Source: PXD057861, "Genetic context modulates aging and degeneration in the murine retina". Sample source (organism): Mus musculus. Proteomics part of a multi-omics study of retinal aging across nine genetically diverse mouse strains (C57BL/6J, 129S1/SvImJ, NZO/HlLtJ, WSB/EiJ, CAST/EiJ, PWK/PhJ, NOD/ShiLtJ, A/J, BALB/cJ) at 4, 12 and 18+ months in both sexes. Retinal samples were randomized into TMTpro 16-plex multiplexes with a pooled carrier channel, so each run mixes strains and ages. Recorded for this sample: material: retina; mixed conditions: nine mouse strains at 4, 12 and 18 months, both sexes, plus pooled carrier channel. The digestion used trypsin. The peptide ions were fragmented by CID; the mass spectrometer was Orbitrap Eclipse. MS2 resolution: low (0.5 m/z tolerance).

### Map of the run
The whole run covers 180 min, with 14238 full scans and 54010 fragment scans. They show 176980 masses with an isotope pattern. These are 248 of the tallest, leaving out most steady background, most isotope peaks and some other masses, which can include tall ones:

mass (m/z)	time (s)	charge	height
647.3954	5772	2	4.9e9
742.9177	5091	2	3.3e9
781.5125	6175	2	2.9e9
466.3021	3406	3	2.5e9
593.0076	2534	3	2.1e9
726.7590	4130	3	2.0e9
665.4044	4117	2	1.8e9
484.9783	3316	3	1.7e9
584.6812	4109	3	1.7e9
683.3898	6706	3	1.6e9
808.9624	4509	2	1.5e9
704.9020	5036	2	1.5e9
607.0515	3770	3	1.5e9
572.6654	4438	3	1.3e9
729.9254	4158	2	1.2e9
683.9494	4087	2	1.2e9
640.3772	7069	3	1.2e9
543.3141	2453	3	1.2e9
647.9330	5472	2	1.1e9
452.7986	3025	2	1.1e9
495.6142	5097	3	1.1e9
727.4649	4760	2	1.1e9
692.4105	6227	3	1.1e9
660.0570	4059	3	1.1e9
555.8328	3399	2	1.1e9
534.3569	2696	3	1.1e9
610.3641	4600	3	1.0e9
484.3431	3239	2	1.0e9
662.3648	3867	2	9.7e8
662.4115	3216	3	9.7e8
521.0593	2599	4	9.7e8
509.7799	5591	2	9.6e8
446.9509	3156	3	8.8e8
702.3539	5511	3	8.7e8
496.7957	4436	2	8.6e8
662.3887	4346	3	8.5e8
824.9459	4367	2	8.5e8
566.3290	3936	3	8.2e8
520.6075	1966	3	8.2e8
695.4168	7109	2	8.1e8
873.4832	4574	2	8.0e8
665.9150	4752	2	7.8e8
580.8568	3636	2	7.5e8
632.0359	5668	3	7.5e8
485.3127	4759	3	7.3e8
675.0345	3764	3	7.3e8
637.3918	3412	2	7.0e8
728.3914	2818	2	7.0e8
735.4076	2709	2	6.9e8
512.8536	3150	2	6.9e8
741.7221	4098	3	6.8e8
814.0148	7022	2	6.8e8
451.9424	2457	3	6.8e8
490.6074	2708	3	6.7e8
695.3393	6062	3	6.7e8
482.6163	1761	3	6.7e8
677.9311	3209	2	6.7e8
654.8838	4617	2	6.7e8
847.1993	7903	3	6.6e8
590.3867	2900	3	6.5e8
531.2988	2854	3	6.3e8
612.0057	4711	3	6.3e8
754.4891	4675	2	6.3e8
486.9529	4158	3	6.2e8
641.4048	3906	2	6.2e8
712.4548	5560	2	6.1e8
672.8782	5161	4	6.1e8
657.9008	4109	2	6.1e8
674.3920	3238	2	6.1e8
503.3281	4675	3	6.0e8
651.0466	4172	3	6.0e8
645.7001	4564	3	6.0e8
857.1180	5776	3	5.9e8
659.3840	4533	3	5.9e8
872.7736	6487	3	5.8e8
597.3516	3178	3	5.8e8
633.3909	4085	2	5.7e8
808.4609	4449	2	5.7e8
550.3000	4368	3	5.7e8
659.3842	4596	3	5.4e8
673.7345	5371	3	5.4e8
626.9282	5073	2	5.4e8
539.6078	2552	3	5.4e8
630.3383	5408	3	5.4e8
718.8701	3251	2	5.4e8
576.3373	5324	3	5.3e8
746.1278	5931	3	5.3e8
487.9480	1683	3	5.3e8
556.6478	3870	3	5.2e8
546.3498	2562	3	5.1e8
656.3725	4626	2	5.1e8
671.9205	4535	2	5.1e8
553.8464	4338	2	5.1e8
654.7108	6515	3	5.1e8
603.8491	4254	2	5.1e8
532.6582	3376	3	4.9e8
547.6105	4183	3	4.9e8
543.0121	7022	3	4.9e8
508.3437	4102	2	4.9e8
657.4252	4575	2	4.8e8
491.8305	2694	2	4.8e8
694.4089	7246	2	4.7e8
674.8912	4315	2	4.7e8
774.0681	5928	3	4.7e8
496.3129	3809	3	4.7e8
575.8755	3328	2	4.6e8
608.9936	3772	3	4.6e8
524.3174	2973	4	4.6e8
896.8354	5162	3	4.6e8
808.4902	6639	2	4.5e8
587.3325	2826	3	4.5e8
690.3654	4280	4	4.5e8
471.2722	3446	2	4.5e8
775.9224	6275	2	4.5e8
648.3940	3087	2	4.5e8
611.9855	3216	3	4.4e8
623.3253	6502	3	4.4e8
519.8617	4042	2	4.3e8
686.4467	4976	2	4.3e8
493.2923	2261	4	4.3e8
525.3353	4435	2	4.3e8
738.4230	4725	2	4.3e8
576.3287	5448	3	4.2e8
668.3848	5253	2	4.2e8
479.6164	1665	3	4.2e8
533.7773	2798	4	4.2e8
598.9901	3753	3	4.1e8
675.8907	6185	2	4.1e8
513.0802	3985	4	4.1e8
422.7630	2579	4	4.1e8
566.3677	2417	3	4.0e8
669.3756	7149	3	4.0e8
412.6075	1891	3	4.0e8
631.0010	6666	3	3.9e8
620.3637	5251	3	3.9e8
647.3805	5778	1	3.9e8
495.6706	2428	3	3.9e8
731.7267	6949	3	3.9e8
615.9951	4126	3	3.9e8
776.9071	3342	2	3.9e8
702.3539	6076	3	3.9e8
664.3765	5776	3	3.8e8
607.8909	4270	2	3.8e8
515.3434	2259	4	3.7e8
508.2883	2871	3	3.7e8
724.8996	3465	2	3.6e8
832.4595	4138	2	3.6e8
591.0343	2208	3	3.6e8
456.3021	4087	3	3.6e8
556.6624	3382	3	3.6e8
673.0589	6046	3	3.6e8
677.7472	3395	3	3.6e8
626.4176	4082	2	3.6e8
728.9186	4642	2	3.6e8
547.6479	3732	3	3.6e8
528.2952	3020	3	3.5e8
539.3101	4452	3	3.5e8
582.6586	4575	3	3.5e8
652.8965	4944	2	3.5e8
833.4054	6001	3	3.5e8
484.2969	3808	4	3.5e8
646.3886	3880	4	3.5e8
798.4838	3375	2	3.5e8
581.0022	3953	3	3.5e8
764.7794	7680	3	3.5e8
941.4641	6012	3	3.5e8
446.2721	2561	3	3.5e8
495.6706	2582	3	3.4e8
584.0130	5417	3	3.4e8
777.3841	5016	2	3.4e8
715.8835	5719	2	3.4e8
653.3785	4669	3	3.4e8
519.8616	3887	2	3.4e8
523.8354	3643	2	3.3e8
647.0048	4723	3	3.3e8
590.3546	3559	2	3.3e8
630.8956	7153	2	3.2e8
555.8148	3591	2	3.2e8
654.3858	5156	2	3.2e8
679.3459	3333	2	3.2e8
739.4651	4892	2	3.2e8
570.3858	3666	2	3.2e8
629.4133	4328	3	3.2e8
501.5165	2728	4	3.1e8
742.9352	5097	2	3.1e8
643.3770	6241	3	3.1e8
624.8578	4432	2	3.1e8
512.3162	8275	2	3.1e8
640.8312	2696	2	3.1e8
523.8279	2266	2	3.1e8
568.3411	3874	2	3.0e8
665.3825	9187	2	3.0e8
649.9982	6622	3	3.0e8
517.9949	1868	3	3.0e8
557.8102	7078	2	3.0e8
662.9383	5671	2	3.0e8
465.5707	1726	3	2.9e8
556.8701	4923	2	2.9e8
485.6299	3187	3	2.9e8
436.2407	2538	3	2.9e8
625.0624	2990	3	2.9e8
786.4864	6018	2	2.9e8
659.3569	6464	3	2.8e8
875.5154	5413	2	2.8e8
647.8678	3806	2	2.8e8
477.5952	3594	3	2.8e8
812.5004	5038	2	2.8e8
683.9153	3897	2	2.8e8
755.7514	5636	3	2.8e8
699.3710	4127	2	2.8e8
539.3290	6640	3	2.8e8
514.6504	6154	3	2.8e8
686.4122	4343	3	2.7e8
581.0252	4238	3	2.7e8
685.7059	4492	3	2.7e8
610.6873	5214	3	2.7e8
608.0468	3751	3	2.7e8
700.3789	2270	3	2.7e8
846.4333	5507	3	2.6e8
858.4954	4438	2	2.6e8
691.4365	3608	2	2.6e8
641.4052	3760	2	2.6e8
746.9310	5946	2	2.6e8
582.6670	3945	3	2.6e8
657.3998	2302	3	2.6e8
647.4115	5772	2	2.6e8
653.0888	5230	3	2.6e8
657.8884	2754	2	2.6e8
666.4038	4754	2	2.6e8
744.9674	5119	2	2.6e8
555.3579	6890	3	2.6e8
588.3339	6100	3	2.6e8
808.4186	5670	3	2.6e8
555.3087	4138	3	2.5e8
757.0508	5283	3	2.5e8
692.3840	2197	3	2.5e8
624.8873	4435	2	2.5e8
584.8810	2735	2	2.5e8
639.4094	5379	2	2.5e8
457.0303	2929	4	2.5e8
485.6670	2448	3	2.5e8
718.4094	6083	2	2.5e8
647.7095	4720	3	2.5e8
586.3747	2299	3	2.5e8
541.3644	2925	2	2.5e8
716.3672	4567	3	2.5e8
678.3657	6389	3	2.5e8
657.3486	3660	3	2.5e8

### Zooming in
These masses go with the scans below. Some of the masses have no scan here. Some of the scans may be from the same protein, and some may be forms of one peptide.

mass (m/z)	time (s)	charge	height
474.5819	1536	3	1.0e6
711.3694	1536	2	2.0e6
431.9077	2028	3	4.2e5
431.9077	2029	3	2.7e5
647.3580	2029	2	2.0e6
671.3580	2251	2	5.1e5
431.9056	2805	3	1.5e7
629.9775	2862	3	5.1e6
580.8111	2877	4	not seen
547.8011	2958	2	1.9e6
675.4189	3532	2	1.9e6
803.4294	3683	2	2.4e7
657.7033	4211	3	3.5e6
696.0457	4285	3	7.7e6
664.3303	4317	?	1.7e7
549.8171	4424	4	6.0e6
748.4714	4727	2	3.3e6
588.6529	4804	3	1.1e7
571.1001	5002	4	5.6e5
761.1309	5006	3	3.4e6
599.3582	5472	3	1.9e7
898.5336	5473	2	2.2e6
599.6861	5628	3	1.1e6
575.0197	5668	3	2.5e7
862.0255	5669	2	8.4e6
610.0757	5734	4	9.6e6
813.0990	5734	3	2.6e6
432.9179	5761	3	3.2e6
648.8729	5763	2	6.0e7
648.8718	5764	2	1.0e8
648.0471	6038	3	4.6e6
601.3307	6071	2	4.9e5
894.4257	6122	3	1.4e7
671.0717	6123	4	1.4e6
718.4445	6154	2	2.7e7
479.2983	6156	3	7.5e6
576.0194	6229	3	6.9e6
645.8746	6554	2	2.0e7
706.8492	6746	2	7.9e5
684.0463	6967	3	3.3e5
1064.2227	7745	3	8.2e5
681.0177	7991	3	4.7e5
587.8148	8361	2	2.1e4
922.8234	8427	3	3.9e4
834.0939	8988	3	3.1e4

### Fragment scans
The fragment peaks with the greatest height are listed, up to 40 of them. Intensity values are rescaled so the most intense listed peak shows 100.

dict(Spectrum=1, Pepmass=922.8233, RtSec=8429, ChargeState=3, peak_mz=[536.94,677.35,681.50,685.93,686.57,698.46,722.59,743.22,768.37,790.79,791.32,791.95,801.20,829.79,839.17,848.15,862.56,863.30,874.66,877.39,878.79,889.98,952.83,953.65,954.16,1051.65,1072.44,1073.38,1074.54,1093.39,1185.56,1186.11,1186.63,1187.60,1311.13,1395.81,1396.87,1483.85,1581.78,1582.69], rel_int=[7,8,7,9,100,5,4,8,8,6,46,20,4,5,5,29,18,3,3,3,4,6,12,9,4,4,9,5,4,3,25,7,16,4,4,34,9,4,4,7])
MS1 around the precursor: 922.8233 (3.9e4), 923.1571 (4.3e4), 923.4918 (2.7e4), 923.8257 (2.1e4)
Explained peaks:
* 681.50 = y3
* 686.57 = y9 2+
* 743.22 = y10 2+
* 1581.78 = y11
* 791.32 = y11 2+
* 848.15 = y12 2+
* 952.83 = y14 2+
* 862.56 = b5
* 1072.44 = b7
* 1185.56 = b8
* 1395.81 = b10
* 698.46 = b10 2+
* 677.35 = y9-H2O 2+
* 1483.85 = y11-H3PO4
* 839.17 = y12-H2O 2+
* 1073.38 = b7 isotope
* 1396.87 = b10 isotope
Candidates:
1) (tmtpro)-MESPIPILPLPT(ph)PDAETEK(tmtpro) (likely)
2) (tmtpro)-MESPIPILPLPTPDAET(ph)EK(tmtpro) (long shot)
Too few site-determining ions to place the modification firmly.
From: Septin-5 (Septin5, Q9Z2Q6)

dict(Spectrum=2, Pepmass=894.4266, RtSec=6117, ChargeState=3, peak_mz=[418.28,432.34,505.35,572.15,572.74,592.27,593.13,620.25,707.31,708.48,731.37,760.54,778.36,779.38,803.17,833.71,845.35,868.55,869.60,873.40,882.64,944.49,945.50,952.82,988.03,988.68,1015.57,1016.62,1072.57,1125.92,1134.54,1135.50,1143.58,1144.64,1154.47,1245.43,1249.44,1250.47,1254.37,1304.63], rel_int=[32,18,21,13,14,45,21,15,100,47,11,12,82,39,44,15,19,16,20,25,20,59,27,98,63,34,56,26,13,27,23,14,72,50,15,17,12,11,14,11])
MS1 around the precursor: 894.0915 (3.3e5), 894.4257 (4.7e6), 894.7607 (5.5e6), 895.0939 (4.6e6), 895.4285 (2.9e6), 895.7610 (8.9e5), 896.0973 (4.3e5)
Explained peaks:
* 432.34 = y4
* 592.27 = y5
* 707.31 = y6
* 778.36 = y7
* 1134.54 = y10
* 1249.44 = y11
* 833.71 = y15 2+
* 869.60 = y16 2+
* 418.28 = b1
* 505.35 = b2
* 731.37 = b4
* 845.35 = b5
* 944.49 = b6
* 1015.57 = b7
* 1072.57 = b8
* 1143.58 = b9
* 803.17 = b13 2+
* 952.82 = b15 2+
* 988.03 = b16 2+
* 1125.92 = b18 2+
* 1154.47 = b19 2+
* 1254.37 = b21 2+
* 873.40 = y8-H2O
* 593.13 = y5 isotope
* 708.48 = y6 isotope
* 779.38 = y7 isotope
* 945.50 = b6 isotope
* 1016.62 = b7 isotope
* 1135.50 = y10 isotope
* 1144.64 = b9 isotope
* 1250.47 = y11 isotope
Candidates:
1) (tmtpro)-LSPENVAGAC(cam)EDGWLADC(cam)GSLR (near certain)
From: Rod cGMP-specific 3',5'-cyclic phosphodiesterase subunit beta (Pde6b, P23440)

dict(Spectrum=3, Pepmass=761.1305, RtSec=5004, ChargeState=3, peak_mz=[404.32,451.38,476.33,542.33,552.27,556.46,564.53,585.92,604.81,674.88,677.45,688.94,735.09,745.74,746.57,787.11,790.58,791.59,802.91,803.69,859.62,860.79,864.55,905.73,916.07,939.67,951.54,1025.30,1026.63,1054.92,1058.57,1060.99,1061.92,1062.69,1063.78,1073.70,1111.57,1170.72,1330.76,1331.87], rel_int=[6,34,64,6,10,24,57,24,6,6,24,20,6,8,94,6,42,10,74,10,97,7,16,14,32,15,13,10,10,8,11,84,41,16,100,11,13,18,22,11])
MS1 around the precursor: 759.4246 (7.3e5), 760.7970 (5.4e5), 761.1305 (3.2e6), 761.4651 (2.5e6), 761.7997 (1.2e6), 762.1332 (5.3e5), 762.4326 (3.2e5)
Explained peaks:
* 451.38 = y1
* 564.53 = y2
* 677.45 = y3
* 790.58 = y4
* 905.73 = y5
* 1073.70 = y7
* 1170.72 = y8
* 585.92 = y8 2+
* 1330.76 = y9
* 939.67 = y11 2+
* 404.32 = b1
* 951.54 = b3
* 476.33 = b3 2+
* 1111.57 = b4
* 556.46 = b4 2+
* 604.81 = b5 2+
* 688.94 = b7 2+
* 746.57 = b8 2+
* 802.91 = b9 2+
* 859.62 = b10 2+
* 916.07 = b11 2+
* 791.59 = y4 isotope
* 1331.87 = y9 isotope
Candidates:
1) (tmtpro)-VK(tmtpro)DC(cam)PPADLIIK(tmtpro) (near certain)
From: Glutathione S-transferase theta-1 (Gstt1, Q64471)

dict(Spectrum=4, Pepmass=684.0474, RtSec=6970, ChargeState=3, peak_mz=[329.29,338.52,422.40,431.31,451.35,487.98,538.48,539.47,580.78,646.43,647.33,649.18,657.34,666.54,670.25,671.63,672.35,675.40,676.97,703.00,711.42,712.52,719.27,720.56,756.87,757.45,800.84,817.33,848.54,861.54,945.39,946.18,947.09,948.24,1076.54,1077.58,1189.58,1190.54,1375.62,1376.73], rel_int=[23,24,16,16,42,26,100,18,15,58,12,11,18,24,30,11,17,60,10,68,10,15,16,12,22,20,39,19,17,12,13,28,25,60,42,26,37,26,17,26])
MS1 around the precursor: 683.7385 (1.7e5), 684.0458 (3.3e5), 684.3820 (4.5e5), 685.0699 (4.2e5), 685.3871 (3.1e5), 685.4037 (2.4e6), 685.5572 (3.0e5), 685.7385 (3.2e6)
Explained peaks:
* 451.35 = y1
* 538.48 = y2
* 675.40 = y3
* 861.54 = y4
* 431.31 = y4 2+
* 487.98 = y5 2+
* 666.54 = y8 2+
* 817.33 = y10 2+
* 719.27 = b3
* 848.54 = b4
* 1076.54 = b6
* 1189.58 = b7
* 1375.62 = b8
* 756.87 = b9 2+
* 800.84 = b10 2+
* 657.34 = y3-H2O or y8-H2O 2+
* 539.47 = y2 isotope
* 1077.58 = b6 isotope
* 1190.54 = b7 isotope
Candidates:
1) (tmtpro)-IWDELDLWHSK(tmtpro) (near certain)
From: Nesprin-2 (Syne2, Q6ZWQ0)

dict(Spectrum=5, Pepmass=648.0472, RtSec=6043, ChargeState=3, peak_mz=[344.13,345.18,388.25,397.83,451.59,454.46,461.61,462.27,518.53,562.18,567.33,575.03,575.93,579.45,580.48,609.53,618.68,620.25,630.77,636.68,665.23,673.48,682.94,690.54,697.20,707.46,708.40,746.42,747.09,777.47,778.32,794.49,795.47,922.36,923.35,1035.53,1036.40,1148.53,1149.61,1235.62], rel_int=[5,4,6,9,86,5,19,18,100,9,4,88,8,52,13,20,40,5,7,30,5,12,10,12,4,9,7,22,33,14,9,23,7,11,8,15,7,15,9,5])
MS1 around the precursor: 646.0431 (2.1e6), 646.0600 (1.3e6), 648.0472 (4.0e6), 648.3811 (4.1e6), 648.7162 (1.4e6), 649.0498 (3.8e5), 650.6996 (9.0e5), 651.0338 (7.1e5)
Explained peaks:
* 451.59 = y1
* 579.45 = y2
* 707.46 = y3
* 794.49 = y4
* 397.83 = y4 2+
* 454.46 = y5 2+
* 665.23 = b4
* 922.36 = b6
* 461.61 = b6 2+
* 1035.53 = b7
* 518.53 = b7 2+
* 1148.53 = b8
* 575.03 = b8 2+
* 1235.62 = b9
* 618.68 = b9 2+
* 690.54 = y3-NH3
* 777.47 = y4-NH3
* 609.53 = b9-H2O 2+
* 673.48 = b10-H2O 2+
* 746.42 = b11 2+ or y11 2+
* 580.48 = y2 isotope
* 778.32 = y4-NH3 isotope
* 795.47 = y4 isotope
* 923.35 = b6 isotope
* 1036.40 = b7 isotope
Candidates:
1) (tmtpro)-FGGVQELLSQQK(tmtpro) (near certain)
From: ADP-ribose glycohydrolase OARD1 (Oard1, Q8R5F3)

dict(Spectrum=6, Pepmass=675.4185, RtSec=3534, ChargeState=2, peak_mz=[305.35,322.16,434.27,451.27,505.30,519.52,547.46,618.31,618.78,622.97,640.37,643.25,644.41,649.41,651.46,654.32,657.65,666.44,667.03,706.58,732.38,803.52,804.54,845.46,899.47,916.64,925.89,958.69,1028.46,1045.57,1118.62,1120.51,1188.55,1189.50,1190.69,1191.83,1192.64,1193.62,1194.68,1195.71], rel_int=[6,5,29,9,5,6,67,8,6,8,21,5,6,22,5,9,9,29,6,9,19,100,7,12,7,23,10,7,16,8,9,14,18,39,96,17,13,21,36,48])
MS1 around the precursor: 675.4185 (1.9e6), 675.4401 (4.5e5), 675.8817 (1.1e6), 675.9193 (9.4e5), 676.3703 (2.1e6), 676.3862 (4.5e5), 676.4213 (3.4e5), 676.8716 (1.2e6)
Explained peaks:
* 451.27 = y1
* 649.41 = y3
* 706.58 = y4
* 803.52 = y5
* 916.64 = y6
* 434.27 = b1
* 547.46 = b2
* 644.41 = b3
* 666.44 = p-H2O 2+
* 804.54 = y5 isotope
Candidates:
1) (tmtpro)-ELPGPTK(tmtpro) (near certain)
From: Rod cGMP-specific 3',5'-cyclic phosphodiesterase subunit beta (Pde6b, P23440)

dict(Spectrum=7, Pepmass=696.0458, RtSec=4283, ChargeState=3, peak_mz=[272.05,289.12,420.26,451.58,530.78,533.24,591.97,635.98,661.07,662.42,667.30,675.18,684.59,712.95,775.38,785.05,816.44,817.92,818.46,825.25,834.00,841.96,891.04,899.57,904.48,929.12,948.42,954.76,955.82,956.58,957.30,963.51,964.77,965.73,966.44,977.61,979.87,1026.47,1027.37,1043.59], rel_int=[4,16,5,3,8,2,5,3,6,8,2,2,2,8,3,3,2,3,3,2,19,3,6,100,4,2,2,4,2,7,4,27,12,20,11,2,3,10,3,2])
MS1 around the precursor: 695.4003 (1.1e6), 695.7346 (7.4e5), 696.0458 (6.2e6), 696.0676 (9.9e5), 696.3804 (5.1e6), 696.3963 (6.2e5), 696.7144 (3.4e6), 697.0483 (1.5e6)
Explained peaks:
* 289.12 = y2
* 816.44 = y7
* 1026.47 = y9
* 591.97 = y10 2+
* 712.95 = y12 2+
* 834.00 = y14 2+
* 420.26 = b1
* 533.24 = b2
* 662.42 = b3
* 775.38 = b4
* 904.48 = b5
* 530.78 = b6 2+
* 635.98 = b8 2+
* 785.05 = b11 2+
* 841.96 = b12 2+
* 899.57 = b13 2+
* 956.58 = b14 2+
* 1043.59 = b6-NH3
* 1027.37 = y9 isotope
Candidates:
1) (tmtpro)-DLEIERPILGQNDNR (near certain)
From: Protein NDRG3 (Ndrg3, Q9QYF9)

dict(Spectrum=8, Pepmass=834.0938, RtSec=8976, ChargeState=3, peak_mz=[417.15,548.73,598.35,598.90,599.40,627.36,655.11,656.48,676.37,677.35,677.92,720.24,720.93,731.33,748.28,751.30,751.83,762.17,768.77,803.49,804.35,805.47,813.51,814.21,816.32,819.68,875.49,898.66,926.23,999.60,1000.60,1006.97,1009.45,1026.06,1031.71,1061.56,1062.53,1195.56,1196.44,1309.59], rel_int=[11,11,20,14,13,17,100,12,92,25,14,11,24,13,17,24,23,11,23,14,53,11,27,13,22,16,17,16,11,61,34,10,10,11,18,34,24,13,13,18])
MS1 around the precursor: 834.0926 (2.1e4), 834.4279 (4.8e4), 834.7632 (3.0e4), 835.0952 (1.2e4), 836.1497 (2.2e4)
Explained peaks:
* 676.37 = y6
* 804.35 = y7
* 875.49 = y8
* 1061.56 = y10
* 751.30 = y14 2+
* 813.51 = b4
* 999.60 = b5
* 1195.56 = b7
* 655.11 = b8 2+
* 677.35 = y6 isotope
* 805.47 = y7 isotope
* 1000.60 = b5 isotope
* 1062.53 = y10 isotope
Candidates:
1) (tmtpro)-FFDVWPVLMGEAQPYSGPR (very likely)
From: Rod cGMP-specific 3',5'-cyclic phosphodiesterase subunit beta (Pde6b, P23440)

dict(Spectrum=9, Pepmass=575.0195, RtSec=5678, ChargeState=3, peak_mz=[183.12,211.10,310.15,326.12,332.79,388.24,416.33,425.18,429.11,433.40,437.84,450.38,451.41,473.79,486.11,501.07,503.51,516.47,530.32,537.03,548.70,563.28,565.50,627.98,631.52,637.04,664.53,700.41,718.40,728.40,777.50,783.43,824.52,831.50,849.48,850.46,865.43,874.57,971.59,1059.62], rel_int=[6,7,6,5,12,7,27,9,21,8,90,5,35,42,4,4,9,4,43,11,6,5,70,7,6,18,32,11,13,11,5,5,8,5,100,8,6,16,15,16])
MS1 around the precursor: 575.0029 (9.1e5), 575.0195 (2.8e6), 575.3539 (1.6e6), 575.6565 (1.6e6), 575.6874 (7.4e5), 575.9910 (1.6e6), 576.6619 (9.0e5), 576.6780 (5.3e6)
Explained peaks:
* 451.41 = y1
* 565.50 = y2
* 664.53 = y3
* 332.79 = y3 2+
* 777.50 = y4
* 874.57 = y5
* 437.84 = y5 2+
* 503.51 = y6 2+
* 631.52 = b3
* 718.40 = b4
* 849.48 = b5
* 425.18 = b5 2+
* 473.79 = b6 2+
* 1059.62 = b7
* 530.32 = b7 2+
* 637.04 = b9 2+
* 433.40 = y1-H2O
* 700.41 = b4-H2O
* 831.50 = b5-H2O
* 416.33 = b5-H2O 2+
* 627.98 = b9-H2O 2+
* 850.46 = b5 isotope
Candidates:
1) (tmtpro)-NVLSMPIVNK(tmtpro) (near certain)
From: Rod cGMP-specific 3',5'-cyclic phosphodiesterase subunit beta (Pde6b, P23440) (or a close relative)

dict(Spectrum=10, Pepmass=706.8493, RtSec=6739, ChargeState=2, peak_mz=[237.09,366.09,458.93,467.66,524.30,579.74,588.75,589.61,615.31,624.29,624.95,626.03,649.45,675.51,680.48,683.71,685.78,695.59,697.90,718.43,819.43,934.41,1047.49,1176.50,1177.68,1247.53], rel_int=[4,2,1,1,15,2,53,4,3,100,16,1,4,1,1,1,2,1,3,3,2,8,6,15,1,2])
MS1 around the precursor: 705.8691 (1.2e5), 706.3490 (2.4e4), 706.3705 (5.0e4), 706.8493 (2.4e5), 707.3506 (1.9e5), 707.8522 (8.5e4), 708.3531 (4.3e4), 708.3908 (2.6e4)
Explained peaks:
* 237.09 = y2
* 366.09 = y3
* 718.43 = b3
* 819.43 = b4
* 934.41 = b5
* 1047.49 = b6
* 1176.50 = b7
* 1247.53 = b8
* 697.90 = p-H2O 2+
* 1177.68 = b7 isotope
Candidates:
1) (tmtpro)-SYYTDLEAF (very likely)
From: Rod cGMP-specific 3',5'-cyclic phosphodiesterase subunit beta (Pde6b, P23440)

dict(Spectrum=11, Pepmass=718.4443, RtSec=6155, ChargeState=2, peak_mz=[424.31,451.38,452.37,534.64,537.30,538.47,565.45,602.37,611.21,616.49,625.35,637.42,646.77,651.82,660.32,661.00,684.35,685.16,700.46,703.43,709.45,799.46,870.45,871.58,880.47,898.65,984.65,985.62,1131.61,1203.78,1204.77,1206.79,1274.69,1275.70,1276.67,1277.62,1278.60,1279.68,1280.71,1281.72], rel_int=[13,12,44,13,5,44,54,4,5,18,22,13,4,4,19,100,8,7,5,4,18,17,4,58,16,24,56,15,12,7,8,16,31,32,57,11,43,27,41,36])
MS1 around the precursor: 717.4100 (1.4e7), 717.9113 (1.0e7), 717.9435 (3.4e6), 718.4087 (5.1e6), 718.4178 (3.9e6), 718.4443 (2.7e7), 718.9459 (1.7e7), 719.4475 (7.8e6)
Explained peaks:
* 451.38 = y1
* 538.47 = y2
* 637.42 = y3
* 871.58 = y5
* 984.65 = y6
* 452.37 = b1
* 565.45 = b2
* 799.46 = b4
* 898.65 = b5
* 985.62 = b6
* 424.31 = a1
* 537.30 = a2
* 684.35 = a3
* 709.45 = p-H2O 2+
Candidates:
1) (tmtpro)-FLFSVSK(tmtpro) (near certain)
From: Rod cGMP-specific 3',5'-cyclic phosphodiesterase subunit beta (Pde6b, P23440)

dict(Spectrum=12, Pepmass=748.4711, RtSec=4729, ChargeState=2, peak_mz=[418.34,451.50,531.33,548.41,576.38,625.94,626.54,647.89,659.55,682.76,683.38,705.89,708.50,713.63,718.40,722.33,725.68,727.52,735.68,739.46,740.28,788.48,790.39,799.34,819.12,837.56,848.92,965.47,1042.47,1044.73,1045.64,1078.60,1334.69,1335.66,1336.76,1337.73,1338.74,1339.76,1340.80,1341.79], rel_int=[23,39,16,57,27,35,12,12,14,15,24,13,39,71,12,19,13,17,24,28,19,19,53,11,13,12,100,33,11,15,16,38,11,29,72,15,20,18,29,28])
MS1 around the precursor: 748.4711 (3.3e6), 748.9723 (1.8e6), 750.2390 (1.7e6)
Explained peaks:
* 451.50 = y1
* 708.50 = y4
* 837.56 = y5
* 965.47 = y6
* 1078.60 = y7
* 418.34 = b1
* 531.33 = b2
* 659.55 = b3
* 788.48 = b4
* 1045.64 = b7
* 739.46 = p-H2O 2+
Candidates:
1) (tmtpro)-ILQESGLK(tmtpro) (toss-up)
2) (tmtpro)-LIQESGLK(tmtpro) (toss-up)
I/L variants: identical fragment masses.
From: Flavin reductase (NADPH) (Blvrb, Q923D2)

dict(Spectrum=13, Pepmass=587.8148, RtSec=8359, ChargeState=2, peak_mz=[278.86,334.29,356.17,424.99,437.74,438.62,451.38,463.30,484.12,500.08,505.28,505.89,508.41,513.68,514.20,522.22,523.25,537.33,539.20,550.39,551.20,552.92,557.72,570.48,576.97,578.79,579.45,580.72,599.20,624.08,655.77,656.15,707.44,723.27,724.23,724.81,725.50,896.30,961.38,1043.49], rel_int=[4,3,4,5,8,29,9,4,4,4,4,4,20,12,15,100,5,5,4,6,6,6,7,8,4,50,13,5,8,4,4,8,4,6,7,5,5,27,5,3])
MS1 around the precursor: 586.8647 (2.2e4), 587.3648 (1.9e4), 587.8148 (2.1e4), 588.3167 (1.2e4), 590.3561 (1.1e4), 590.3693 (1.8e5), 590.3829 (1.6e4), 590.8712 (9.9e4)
Explained peaks:
* 725.50 = b3
* 896.30 = b5
* 1043.49 = b6
* 707.44 = b3-H2O
* 550.39 = a2
* 578.79 = p-H2O 2+
Candidates:
1) (tmtpro)-SWFGNFI (very likely)
From: Serine/threonine-protein kinase BRSK1 (Brsk1, Q5RJI5) (or a close relative)

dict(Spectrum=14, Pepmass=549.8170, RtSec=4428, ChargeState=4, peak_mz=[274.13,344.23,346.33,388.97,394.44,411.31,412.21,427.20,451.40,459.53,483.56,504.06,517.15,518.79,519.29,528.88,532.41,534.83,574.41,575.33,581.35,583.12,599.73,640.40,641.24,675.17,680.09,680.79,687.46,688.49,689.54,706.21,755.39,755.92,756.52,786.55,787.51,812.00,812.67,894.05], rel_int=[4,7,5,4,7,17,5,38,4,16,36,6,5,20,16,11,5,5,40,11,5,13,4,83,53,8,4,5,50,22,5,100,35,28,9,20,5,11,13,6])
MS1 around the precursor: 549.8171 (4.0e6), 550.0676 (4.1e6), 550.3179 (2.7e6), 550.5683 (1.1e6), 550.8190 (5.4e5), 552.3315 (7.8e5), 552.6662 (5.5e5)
Explained peaks:
* 274.13 = y2
* 411.31 = y3
* 574.41 = y4
* 687.46 = y5
* 344.23 = y5 2+
* 786.55 = y6
* 459.53 = y7 2+
* 517.15 = y8 2+
* 427.20 = b2 2+
* 483.56 = b3 2+
* 518.79 = b4 2+
* 583.12 = b5 2+
* 640.40 = b6 2+
* 706.21 = b7 2+
* 755.39 = b8 2+
* 812.00 = b9 2+
* 412.21 = y3 isotope
* 575.33 = y4 isotope
* 688.49 = y5 isotope
* 787.51 = y6 isotope
Candidates:
1) (tmtpro)-K(tmtpro)DIAQDMVLYHVR (near certain)
From: Rod cGMP-specific 3',5'-cyclic phosphodiesterase subunit beta (Pde6b, P23440)

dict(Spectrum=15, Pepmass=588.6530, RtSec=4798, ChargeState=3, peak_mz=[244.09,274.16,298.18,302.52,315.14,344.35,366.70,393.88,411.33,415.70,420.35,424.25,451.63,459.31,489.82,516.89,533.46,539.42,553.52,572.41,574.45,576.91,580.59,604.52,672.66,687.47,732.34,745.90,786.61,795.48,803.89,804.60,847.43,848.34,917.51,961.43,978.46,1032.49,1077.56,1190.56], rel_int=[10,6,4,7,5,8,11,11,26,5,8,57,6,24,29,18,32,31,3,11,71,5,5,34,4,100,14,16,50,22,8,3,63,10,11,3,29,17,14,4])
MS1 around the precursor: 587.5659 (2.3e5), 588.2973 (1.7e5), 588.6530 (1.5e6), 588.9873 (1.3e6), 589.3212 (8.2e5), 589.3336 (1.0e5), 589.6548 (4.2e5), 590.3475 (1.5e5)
Against scan 14, the neutral mass is about 432.30 Da lighter. Recurring here: scan 14's y2, y3, y4, y5, y5 2+, y6, y7 2+ and y8 2+. Shifted by that mass, divided by the ion's charge: scan 14's b5 2+ to 366.70 (b4 2+ here), b6 2+ to 424.25 (b5 2+ here), b7 2+ to 489.82 (b6 2+ here), b8 2+ to 539.42 (b7 2+ here).
Explained peaks:
* 274.16 = y2
* 411.33 = y3
* 574.45 = y4
* 687.47 = y5
* 344.35 = y5 2+
* 786.61 = y6
* 393.88 = y6 2+
* 917.51 = y7
* 459.31 = y7 2+
* 1032.49 = y8
* 516.89 = y8 2+
* 420.35 = b1
* 533.46 = b2
* 604.52 = b3
* 732.34 = b4
* 366.70 = b4 2+
* 847.43 = b5
* 424.25 = b5 2+
* 978.46 = b6
* 489.82 = b6 2+
* 1077.56 = b7
* 539.42 = b7 2+
* 1190.56 = b8
* 745.90 = b10 2+
* 795.48 = b11 2+
* 961.43 = b6-NH3
* 848.34 = b5 isotope
Candidates:
1) (tmtpro)-DIAQDMVLYHVR (near certain)
From: Rod cGMP-specific 3',5'-cyclic phosphodiesterase subunit beta (Pde6b, P23440)

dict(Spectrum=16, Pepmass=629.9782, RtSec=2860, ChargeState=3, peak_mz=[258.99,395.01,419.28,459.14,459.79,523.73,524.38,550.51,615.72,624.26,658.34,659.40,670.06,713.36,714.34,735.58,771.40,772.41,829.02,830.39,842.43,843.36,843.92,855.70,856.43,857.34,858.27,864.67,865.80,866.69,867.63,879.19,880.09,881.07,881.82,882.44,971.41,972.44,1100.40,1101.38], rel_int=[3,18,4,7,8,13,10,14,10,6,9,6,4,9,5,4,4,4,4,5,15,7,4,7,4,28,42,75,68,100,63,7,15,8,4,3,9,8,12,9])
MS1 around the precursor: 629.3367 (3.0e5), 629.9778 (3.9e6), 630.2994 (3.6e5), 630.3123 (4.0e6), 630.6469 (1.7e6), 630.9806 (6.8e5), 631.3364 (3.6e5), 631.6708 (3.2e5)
Explained peaks:
* 395.01 = y6 2+
* 459.14 = y7 2+
* 523.73 = y8 2+
* 670.06 = y10 2+
* 735.58 = y11 2+
* 419.28 = b1
* 713.36 = b3
* 842.43 = b4
* 971.41 = b5
* 1100.40 = b6
* 857.34 = b11 2+
* 658.34 = y5-NH3
* 771.40 = y6-NH3
* 843.36 = b4 isotope
* 1101.38 = b6 isotope
Candidates:
1) (tmtpro)-NMYEEEINETRR (near certain)
From: Lamin-B1 (Lmnb1, P14733)

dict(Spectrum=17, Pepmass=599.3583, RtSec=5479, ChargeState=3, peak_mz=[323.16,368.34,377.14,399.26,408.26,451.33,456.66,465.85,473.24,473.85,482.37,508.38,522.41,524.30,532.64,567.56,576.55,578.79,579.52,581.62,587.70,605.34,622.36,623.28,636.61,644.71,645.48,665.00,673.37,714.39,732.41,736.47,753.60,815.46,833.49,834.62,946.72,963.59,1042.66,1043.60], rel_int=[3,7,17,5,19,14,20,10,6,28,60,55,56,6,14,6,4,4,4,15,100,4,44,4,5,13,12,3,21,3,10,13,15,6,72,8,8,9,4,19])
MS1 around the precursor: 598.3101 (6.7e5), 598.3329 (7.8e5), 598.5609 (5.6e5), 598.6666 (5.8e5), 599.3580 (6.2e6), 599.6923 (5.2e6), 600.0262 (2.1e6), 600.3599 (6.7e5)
Explained peaks:
* 451.33 = y1
* 508.38 = y2
* 622.36 = y3
* 753.60 = y4
* 377.14 = y4 2+
* 963.59 = y6
* 482.37 = y6 2+
* 532.64 = y7 2+
* 576.55 = y8 2+
* 732.41 = b4
* 833.49 = b5
* 465.85 = b6 2+
* 1043.60 = b7
* 522.41 = b7 2+
* 587.70 = b8 2+
* 644.71 = b9 2+
* 673.37 = b10 2+
* 605.34 = y3-NH3
* 736.47 = y4-NH3
* 714.39 = b4-H2O
* 815.46 = b5-H2O
* 408.26 = b5-H2O 2+
* 578.79 = b8-H2O 2+
* 623.28 = y3 isotope
* 834.62 = b5 isotope
Candidates:
1) (tmtpro)-NILSTPIMNGK(tmtpro) (near certain)
From: Rod cGMP-specific 3',5'-cyclic phosphodiesterase subunit beta (Pde6b, P23440)

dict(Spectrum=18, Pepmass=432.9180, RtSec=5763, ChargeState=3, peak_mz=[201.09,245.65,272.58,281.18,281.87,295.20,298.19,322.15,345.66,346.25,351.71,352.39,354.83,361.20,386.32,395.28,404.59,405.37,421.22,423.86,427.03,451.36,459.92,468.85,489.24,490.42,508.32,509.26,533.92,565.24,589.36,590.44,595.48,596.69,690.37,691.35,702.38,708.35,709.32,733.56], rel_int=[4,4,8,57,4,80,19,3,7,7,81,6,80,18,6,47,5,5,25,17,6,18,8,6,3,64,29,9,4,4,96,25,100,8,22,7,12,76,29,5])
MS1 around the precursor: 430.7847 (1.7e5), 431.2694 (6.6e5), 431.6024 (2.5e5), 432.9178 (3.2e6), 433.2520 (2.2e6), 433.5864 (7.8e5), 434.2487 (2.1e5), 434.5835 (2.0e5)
Explained peaks:
* 361.20 = y2
* 508.32 = y3
* 595.48 = y4
* 298.19 = y4 2+
* 708.35 = y5
* 354.83 = y5 2+
* 490.42 = b2
* 589.36 = b3
* 295.20 = b3 2+
* 702.38 = b4
* 351.71 = b4 2+
* 395.28 = b5 2+
* 468.85 = b6 2+
* 690.37 = y5-H2O
* 345.66 = y5-H2O 2+
* 423.86 = y7-H2O 2+
* 386.32 = b5-H2O 2+
* 459.92 = b6-H2O 2+
* 509.26 = y3 isotope
* 590.44 = b3 isotope
* 709.32 = y5 isotope
Candidates:
1) (tmtpro)-QGVLSFWR (near certain)
From: ADP/ATP translocase 2 (Slc25a5, P51881)

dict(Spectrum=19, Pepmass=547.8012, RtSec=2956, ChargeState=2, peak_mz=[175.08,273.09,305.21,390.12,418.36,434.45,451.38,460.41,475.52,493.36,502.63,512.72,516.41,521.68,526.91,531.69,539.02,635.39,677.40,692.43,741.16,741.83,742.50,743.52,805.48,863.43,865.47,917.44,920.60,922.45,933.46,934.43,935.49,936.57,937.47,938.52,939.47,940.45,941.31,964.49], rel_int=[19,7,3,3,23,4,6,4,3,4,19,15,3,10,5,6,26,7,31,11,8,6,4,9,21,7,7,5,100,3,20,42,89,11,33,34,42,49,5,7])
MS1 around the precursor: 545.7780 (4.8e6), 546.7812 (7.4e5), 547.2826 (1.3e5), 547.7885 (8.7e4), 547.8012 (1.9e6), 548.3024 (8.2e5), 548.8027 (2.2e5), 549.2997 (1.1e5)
Explained peaks:
* 175.08 = y1
* 460.41 = y4
* 677.40 = y6
* 418.36 = b1
* 635.39 = b3
* 692.43 = b4
* 805.48 = b5
* 920.60 = b6
* 273.09 = y2-NH3
* 539.02 = p-H2O 2+
Candidates:
1) (tmtpro)-IGC(cam)GLDR (near certain)
From: ADP-ribose glycohydrolase OARD1 (Oard1, Q8R5F3)

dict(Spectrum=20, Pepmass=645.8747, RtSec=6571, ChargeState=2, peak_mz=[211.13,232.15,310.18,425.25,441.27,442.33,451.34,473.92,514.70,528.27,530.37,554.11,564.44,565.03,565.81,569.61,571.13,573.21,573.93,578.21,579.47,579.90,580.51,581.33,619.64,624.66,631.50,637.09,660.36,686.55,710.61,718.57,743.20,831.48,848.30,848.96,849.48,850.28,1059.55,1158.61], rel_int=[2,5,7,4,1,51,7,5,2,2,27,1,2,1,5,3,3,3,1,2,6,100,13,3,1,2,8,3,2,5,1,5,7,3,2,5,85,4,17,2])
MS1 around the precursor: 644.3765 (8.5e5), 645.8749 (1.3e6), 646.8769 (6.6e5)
Against scan 9, this peptide measures about 432.30 Da lighter. The peaks in common include that scan's b3, b4, b5 and b7. Shifted by that mass: that scan's y3 to 232.15 (y2 here), y5 to 442.33 (y4 here).
Explained peaks:
* 232.15 = y2
* 442.33 = y4
* 573.21 = y5
* 631.50 = b3
* 718.57 = b4
* 849.48 = b5
* 1059.55 = b7
* 1158.61 = b8
* 425.25 = y4-NH3
* 831.48 = b5-H2O
* 637.09 = p-H2O 2+
* 850.28 = b5 isotope
Candidates:
1) (tmtpro)-NVLSMPIVN (near certain)
From: Rod cGMP-specific 3',5'-cyclic phosphodiesterase subunit beta (Pde6b, P23440) (or a close relative)

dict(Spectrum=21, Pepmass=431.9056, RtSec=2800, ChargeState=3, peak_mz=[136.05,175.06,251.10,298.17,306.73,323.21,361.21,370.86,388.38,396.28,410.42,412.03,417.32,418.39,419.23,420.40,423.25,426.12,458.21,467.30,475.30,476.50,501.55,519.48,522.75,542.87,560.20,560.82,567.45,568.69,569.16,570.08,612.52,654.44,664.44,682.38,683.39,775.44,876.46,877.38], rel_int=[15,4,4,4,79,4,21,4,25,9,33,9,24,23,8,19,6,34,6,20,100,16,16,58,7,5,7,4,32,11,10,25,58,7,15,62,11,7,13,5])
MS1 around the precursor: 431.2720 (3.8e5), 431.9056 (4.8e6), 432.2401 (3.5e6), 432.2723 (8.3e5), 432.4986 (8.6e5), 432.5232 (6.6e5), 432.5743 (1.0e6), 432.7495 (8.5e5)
Explained peaks:
* 175.06 = y1
* 361.21 = y2
* 475.30 = y3
* 612.52 = y4
* 306.73 = y4 2+
* 775.44 = y5
* 388.38 = y5 2+
* 876.46 = y6
* 519.48 = b2
* 682.38 = b3
* 410.42 = b4 2+
* 467.30 = b5 2+
* 664.44 = b3-H2O
* 654.44 = a3
* 426.12 = p-H2O 3+
* 136.05 = imm Y
* 476.50 = y3 isotope
* 683.39 = b3 isotope
* 877.38 = y6 isotope
Candidates:
1) (tmtpro)-ITYHNWR (near certain)
From: Rod cGMP-specific 3',5'-cyclic phosphodiesterase subunit beta (Pde6b, P23440) (or a close relative)

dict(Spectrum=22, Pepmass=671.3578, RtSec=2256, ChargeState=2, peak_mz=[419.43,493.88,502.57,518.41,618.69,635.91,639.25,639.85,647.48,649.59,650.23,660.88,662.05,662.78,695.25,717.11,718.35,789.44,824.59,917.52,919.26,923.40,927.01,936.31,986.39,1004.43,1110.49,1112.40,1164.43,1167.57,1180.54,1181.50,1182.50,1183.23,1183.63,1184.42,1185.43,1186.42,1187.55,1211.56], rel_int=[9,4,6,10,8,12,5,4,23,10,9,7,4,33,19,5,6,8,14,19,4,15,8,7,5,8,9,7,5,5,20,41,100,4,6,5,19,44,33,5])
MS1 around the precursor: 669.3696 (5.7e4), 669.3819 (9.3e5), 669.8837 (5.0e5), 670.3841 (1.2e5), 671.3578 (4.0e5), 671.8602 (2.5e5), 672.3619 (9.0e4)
Explained peaks:
* 695.25 = y6
* 824.59 = y7
* 923.40 = y8
* 419.43 = b1
* 518.41 = b2
* 647.48 = b3
* 718.35 = b4
* 789.44 = b5
* 917.52 = b6
* 1004.43 = b7
* 1167.57 = b8
* 662.78 = p-H2O 2+
Candidates:
1) (tmtpro)-NVEAAQSYR (near certain)
From: Cytokine receptor-like factor 3 (Crlf3, Q9Z2L7)

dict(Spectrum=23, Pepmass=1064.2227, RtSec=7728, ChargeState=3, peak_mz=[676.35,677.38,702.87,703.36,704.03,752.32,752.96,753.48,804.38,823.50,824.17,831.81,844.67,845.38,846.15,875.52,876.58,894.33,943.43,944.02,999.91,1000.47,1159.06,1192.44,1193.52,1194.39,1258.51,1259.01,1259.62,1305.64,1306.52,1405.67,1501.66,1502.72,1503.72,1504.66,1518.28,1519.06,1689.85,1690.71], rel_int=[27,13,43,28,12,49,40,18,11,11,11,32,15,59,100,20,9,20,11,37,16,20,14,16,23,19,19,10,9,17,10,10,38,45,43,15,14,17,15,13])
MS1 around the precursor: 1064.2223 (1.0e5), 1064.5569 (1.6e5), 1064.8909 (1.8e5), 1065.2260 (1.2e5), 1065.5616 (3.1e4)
Against scan 8, the neutral mass is about 690.39 Da heavier. The peaks in common include scan 8's y6, y7 and y8. Shifted by that mass, divided by the ion's charge: scan 8's b5 to 1689.85 (b8 here), b8 2+ to 1000.47 (b11 2+ here).
Explained peaks:
* 676.35 = y6
* 804.38 = y7
* 875.52 = y8
* 1192.44 = y11
* 1305.64 = y12
* 1501.66 = y14
* 844.67 = y15 2+
* 752.32 = b7 2+
* 1689.85 = b8
* 845.38 = b8 2+
* 944.02 = b10 2+
* 1000.47 = b11 2+
* 1159.06 = b14 2+
* 1258.51 = b16 2+
* 702.87 = y13 2+ or b6 2+
* 894.33 = y16 2+ or b9 2+
* 677.38 = y6 isotope
* 876.58 = y8 isotope
* 1306.52 = y12 isotope
* 1690.71 = b8 isotope
Candidates:
1) (tmtpro)-EK(tmtpro)EFFDVWPVLMGEAQPYSGPR (very likely)
From: Rod cGMP-specific 3',5'-cyclic phosphodiesterase subunit beta (Pde6b, P23440)

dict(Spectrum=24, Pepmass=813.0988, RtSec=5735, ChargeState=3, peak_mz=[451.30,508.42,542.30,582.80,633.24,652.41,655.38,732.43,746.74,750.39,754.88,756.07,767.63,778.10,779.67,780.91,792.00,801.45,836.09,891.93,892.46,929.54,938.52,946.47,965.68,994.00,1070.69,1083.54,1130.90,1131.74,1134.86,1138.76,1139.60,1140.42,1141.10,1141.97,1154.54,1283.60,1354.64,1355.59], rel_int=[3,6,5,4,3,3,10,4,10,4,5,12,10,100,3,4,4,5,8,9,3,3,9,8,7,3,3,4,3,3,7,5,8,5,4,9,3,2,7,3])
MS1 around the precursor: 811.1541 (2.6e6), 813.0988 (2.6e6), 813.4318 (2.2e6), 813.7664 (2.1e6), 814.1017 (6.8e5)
Explained peaks:
* 451.30 = y1
* 508.42 = y2
* 655.38 = y3
* 946.47 = y5
* 1083.54 = y6
* 542.30 = y6 2+
* 1154.54 = y7
* 836.09 = y12 2+
* 652.41 = b3
* 938.52 = b6
* 1283.60 = b9
* 1354.64 = b10
* 746.74 = b11 2+
* 891.93 = b13 2+
* 965.68 = b14 2+
* 994.00 = b15 2+
* 929.54 = y5-NH3
* 1355.59 = b10 isotope
Candidates:
1) (tmtpro)-SFLDGNPTFAHQYFGK(tmtpro) (near certain)
From: Rod cGMP-specific 3',5'-cyclic phosphodiesterase subunit beta (Pde6b, P23440)

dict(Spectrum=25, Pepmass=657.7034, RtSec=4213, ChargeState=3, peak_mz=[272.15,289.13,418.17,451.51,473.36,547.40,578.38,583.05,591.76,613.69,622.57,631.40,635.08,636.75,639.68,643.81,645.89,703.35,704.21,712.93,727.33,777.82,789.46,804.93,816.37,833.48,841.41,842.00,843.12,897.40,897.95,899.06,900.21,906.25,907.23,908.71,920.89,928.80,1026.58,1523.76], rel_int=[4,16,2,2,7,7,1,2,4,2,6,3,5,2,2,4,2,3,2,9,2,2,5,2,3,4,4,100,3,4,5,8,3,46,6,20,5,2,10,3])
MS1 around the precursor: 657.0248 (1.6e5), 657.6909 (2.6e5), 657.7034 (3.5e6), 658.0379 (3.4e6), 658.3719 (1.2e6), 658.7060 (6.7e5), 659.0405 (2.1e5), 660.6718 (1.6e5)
Compared with scan 7, the neutral mass is about 115.03 Da lighter. Recurring here: scan 7's y2, y7, y9, y10 2+ and y12 2+. Shifted by that mass, divided by the ion's charge: scan 7's b3 to 547.40 (b2 here), b5 to 789.46 (b4 here), b6 2+ to 473.36 (b5 2+ here), b13 2+ to 842.00 (b12 2+ here), b14 2+ to 899.06 (b13 2+ here).
Explained peaks:
* 289.13 = y2
* 703.35 = y6
* 816.37 = y7
* 1026.58 = y9
* 591.76 = y10 2+
* 712.93 = y12 2+
* 547.40 = b2
* 789.46 = b4
* 473.36 = b5 2+
* 635.08 = b8 2+
* 842.00 = b12 2+
* 899.06 = b13 2+
* 272.15 = y2-NH3
Candidates:
1) (tmtpro)-LEIERPILGQNDNR (near certain)
From: Protein NDRG3 (Ndrg3, Q9QYF9)

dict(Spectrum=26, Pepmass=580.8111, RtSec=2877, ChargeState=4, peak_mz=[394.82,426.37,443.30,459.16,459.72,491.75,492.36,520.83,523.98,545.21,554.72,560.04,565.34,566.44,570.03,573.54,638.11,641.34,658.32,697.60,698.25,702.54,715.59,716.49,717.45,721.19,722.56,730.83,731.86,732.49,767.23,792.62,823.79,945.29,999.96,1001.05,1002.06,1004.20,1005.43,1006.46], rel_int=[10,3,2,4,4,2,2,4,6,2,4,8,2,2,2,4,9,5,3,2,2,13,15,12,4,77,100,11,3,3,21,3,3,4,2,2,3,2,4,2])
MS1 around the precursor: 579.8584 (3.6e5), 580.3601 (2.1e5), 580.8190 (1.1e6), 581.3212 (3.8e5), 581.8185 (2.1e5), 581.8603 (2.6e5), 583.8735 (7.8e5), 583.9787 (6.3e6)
Compared with scan 16, this peptide measures about 432.30 Da heavier. The peaks in common include scan 16's y6 2+, y7 2+ and y8 2+.
Explained peaks:
* 394.82 = y6 2+
* 459.16 = y7 2+
* 523.98 = y8 2+
* 792.62 = y12 2+
* 426.37 = b2 2+
* 638.11 = b5 2+
* 702.54 = b6 2+
* 767.23 = b7 2+
* 658.32 = y5-NH3
Candidates:
1) (tmtpro)-K(tmtpro)NMYEEEINETRR (near certain)
From: Lamin-B1 (Lmnb1, P14733)

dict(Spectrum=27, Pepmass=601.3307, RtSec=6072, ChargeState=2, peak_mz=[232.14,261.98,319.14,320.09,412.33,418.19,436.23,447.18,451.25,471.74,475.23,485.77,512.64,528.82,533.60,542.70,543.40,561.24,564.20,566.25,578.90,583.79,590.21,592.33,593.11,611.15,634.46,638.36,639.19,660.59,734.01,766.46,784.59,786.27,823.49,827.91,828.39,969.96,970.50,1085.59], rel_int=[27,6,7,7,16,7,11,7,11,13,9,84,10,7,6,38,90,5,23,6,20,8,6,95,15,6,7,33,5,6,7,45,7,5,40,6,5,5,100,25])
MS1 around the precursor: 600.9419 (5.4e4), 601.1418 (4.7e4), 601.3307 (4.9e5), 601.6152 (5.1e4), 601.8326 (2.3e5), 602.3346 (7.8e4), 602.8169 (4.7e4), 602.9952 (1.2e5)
Explained peaks:
* 232.14 = y2
* 436.23 = y4
* 564.20 = y5
* 475.23 = b2
* 638.36 = b3
* 766.46 = b4
* 823.49 = b5
* 970.50 = b6
* 418.19 = y4-H2O
* 447.18 = a2
* 592.33 = p-H2O 2+
* 639.19 = b3 isotope
Candidates:
1) (tmtpro)-GLYQGFNV (near certain)
From: ADP/ATP translocase 2 (Slc25a5, P51881)

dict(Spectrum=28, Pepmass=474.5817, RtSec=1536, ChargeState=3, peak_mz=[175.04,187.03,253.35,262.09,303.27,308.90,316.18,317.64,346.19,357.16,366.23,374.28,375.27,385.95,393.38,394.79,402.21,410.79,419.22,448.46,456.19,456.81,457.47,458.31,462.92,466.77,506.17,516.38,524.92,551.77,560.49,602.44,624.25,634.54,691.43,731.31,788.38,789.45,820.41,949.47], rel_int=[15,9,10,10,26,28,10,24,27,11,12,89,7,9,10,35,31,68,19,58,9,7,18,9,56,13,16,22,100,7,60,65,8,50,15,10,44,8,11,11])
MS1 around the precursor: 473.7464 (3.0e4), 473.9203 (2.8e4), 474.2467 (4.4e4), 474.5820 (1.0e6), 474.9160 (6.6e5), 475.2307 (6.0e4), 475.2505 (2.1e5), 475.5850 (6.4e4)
Explained peaks:
* 175.04 = y1
* 303.27 = y2
* 374.28 = y3
* 602.44 = y5
* 731.31 = y6
* 366.23 = y6 2+
* 788.38 = y7
* 394.79 = y7 2+
* 419.22 = b1
* 506.17 = b2
* 634.54 = b3
* 691.43 = b4
* 820.41 = b5
* 410.79 = b5 2+
* 949.47 = b6
* 524.92 = b7 2+
* 560.49 = b8 2+
* 624.25 = b9 2+
* 456.19 = y4-NH3
* 385.95 = y7-H2O 2+
* 357.16 = y3-NH3 or y6-H2O 2+
* 375.27 = y3 isotope
* 789.45 = y7 isotope
Candidates:
1) (tmtpro)-NSQGEEVAQR (near certain)
From: Lamin-B1 (Lmnb1, P14733)

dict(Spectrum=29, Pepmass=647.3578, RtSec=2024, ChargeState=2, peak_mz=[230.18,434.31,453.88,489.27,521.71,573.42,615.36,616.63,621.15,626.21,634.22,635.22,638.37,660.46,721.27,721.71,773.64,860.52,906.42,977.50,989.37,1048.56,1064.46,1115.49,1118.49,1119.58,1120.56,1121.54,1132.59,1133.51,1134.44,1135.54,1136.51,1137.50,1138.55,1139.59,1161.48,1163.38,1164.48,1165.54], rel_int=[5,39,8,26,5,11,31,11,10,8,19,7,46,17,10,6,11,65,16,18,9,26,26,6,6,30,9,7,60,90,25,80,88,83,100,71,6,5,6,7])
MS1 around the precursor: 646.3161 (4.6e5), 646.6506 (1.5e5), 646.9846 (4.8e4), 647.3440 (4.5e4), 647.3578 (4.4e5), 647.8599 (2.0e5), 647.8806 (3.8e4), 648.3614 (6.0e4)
Explained peaks:
* 573.42 = y6
* 660.46 = y7
* 773.64 = y8
* 860.52 = y9
* 434.31 = b1
* 634.22 = b3
* 721.27 = b4
* 906.42 = b6
* 977.50 = b7
* 1048.56 = b8
* 1119.58 = b9
* 638.37 = p-H2O 2+
* 635.22 = b3 isotope
* 1120.56 = b9 isotope
Candidates:
1) (tmtpro)-ESLSGQAAAR (near certain)
From: Cytochrome b-c1 complex subunit Rieske, mitochondrial (Uqcrfs1, Q9CR68)

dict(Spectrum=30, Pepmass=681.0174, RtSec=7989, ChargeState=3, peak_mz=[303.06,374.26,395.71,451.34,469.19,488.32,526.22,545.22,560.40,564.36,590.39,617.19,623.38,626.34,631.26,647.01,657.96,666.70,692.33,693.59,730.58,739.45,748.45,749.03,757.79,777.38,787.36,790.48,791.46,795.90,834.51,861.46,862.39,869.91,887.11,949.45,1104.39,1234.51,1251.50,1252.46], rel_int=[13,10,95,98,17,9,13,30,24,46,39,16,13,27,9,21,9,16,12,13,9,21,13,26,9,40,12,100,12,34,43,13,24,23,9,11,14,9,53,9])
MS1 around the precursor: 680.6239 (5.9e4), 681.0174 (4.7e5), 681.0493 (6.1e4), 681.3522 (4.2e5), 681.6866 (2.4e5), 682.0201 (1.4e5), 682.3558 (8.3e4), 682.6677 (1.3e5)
Explained peaks:
* 451.34 = y1
* 564.36 = y2
* 790.48 = y4
* 395.71 = y4 2+
* 469.19 = y5 2+
* 526.22 = y6 2+
* 590.39 = y7 2+
* 647.01 = y8 2+
* 749.03 = y10 2+
* 777.38 = y11 2+
* 834.51 = y12 2+
* 869.91 = y13 2+
* 303.06 = b2
* 374.26 = b3
* 488.32 = b4
* 545.22 = b5
* 692.33 = b6
* 862.39 = b8
* 1104.39 = b10
* 1251.50 = b11
* 626.34 = b11 2+
* 739.45 = b13 2+
* 795.90 = b14 2+
* 1234.51 = b11-NH3
* 861.46 = y13-NH3 2+ or y13-H2O 2+
* 791.46 = y4 isotope
* 1252.46 = b11 isotope
Candidates:
1) (ac)-MEANGFGLQNFPELK(tmtpro) (near certain)
From: Uroporphyrinogen decarboxylase (Urod, P70697)

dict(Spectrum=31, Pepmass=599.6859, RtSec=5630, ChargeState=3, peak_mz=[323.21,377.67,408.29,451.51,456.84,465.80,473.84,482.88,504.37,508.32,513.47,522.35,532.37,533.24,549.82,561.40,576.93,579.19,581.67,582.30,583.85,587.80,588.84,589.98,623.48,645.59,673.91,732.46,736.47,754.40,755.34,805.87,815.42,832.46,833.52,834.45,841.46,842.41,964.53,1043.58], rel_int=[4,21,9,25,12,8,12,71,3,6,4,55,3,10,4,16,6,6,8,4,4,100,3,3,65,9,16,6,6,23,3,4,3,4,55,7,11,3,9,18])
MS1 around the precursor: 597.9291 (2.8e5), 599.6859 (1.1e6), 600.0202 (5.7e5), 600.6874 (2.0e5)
Against scan 17, the neutral mass is about 0.98 Da heavier. The peaks in common include scan 17's b5, b6 2+, b7, b7 2+, b8 2+, y1, y2 and y8 2+.
Explained peaks:
* 451.51 = y1
* 508.32 = y2
* 623.48 = y3
* 754.40 = y4
* 377.67 = y4 2+
* 964.53 = y6
* 482.88 = y6 2+
* 533.24 = y7 2+
* 576.93 = y8 2+
* 532.37 = b2
* 732.46 = b4
* 833.52 = b5
* 465.80 = b6 2+
* 1043.58 = b7
* 522.35 = b7 2+
* 587.80 = b8 2+
* 645.59 = b9 2+
* 673.91 = b10 2+
* 736.47 = y4-H2O
* 815.42 = b5-H2O
* 408.29 = b5-H2O 2+
* 456.84 = b6-H2O 2+
* 513.47 = b7-H2O 2+
* 504.37 = a2
* 755.34 = y4 isotope
* 834.45 = b5 isotope
Candidates:
1) (tmtpro)-NILSTPIMN(deam)GK(tmtpro) (near certain)
From: Rod cGMP-specific 3',5'-cyclic phosphodiesterase subunit beta (Pde6b, P23440)

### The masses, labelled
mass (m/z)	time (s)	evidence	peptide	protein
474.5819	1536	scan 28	(tmtpro)-NSQGEEVAQR	Lmnb1
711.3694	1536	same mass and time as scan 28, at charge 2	(tmtpro)-NSQGEEVAQR	Lmnb1
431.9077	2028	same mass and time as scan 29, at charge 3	(tmtpro)-ESLSGQAAAR	Uqcrfs1
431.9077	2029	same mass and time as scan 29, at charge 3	(tmtpro)-ESLSGQAAAR	Uqcrfs1
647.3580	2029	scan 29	(tmtpro)-ESLSGQAAAR	Uqcrfs1
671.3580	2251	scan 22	(tmtpro)-NVEAAQSYR	Crlf3
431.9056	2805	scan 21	(tmtpro)-ITYHNWR	Pde6b (or a close relative)
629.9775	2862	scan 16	(tmtpro)-NMYEEEINETRR	Lmnb1
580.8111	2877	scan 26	(tmtpro)-K(tmtpro)NMYEEEINETRR	Lmnb1
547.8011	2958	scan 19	(tmtpro)-IGC(cam)GLDR	Oard1
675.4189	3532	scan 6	(tmtpro)-ELPGPTK(tmtpro)	Pde6b
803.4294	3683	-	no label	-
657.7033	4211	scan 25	(tmtpro)-LEIERPILGQNDNR	Ndrg3
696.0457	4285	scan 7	(tmtpro)-DLEIERPILGQNDNR	Ndrg3
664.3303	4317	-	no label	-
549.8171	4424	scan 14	(tmtpro)-K(tmtpro)DIAQDMVLYHVR	Pde6b
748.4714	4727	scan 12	(tmtpro)-ILQESGLK(tmtpro) (I or L uncertain)	Blvrb
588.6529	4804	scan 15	(tmtpro)-DIAQDMVLYHVR	Pde6b
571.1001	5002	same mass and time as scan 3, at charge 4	(tmtpro)-VK(tmtpro)DC(cam)PPADLIIK(tmtpro)	Gstt1
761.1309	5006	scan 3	(tmtpro)-VK(tmtpro)DC(cam)PPADLIIK(tmtpro)	Gstt1
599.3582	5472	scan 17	(tmtpro)-NILSTPIMNGK(tmtpro)	Pde6b
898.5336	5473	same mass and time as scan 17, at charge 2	(tmtpro)-NILSTPIMNGK(tmtpro)	Pde6b
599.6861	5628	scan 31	(tmtpro)-NILSTPIMN(deam)GK(tmtpro)	Pde6b
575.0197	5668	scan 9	(tmtpro)-NVLSMPIVNK(tmtpro)	Pde6b (or a close relative)
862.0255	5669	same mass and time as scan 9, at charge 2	(tmtpro)-NVLSMPIVNK(tmtpro)	Pde6b (or a close relative)
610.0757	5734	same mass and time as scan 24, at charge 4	(tmtpro)-SFLDGNPTFAHQYFGK(tmtpro)	Pde6b
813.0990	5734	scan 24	(tmtpro)-SFLDGNPTFAHQYFGK(tmtpro)	Pde6b
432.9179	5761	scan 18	(tmtpro)-QGVLSFWR	Slc25a5
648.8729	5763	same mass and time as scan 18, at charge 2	(tmtpro)-QGVLSFWR	Slc25a5
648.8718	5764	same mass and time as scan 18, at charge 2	(tmtpro)-QGVLSFWR	Slc25a5
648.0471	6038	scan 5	(tmtpro)-FGGVQELLSQQK(tmtpro)	Oard1
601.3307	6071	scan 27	(tmtpro)-GLYQGFNV	Slc25a5
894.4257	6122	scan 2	(tmtpro)-LSPENVAGAC(cam)EDGWLADC(cam)GSLR	Pde6b
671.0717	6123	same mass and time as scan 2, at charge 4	(tmtpro)-LSPENVAGAC(cam)EDGWLADC(cam)GSLR	Pde6b
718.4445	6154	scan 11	(tmtpro)-FLFSVSK(tmtpro)	Pde6b
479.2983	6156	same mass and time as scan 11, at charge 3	(tmtpro)-FLFSVSK(tmtpro)	Pde6b
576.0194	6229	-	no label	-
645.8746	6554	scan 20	(tmtpro)-NVLSMPIVN	Pde6b (or a close relative)
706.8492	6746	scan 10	(tmtpro)-SYYTDLEAF	Pde6b
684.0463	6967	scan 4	(tmtpro)-IWDELDLWHSK(tmtpro)	Syne2
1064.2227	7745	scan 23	(tmtpro)-EK(tmtpro)EFFDVWPVLMGEAQPYSGPR	Pde6b
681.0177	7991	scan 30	(ac)-MEANGFGLQNFPELK(tmtpro)	Urod
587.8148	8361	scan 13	(tmtpro)-SWFGNFI	Brsk1 (or a close relative)
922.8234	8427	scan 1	(tmtpro)-MESPIPILPLPT(ph)PDAETEK(tmtpro) (site uncertain)	Septin5
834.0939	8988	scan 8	(tmtpro)-FFDVWPVLMGEAQPYSGPR	Pde6b

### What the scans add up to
- Scans 2, 6, 8, 9, 10, 11, 14, 15, 17, 20, 21, 23, 24 and 31: 13 peptides of Rod cGMP-specific 3',5'-cyclic phosphodiesterase subunit beta (Pde6b, P23440). These scans cover residues 10-25, 27-48, 174-184, 283-304, 382-391, 445-457, 492-498, 543-549, 554-560 and 580-588 of its 856 residues. 3 of the peptides could also come from a close relative.
- Scans 5 and 19: 2 peptides of ADP-ribose glycohydrolase OARD1 (Oard1, Q8R5F3). These scans cover residues 52-63 and 120-126 of its 152 residues.
- Scans 7 and 25: 2 peptides of Protein NDRG3 (Ndrg3, Q9QYF9). These scans cover residues 234-248 of its 375 residues.
- Scans 16, 26 and 28: 3 peptides of Lamin-B1 (Lmnb1, P14733). These scans cover residues 210-222 and 534-543 of its 588 residues.
- Scans 18 and 27: 2 peptides of ADP/ATP translocase 2 (Slc25a5, P51881). These scans cover residues 65-72 and 172-179 of its 298 residues.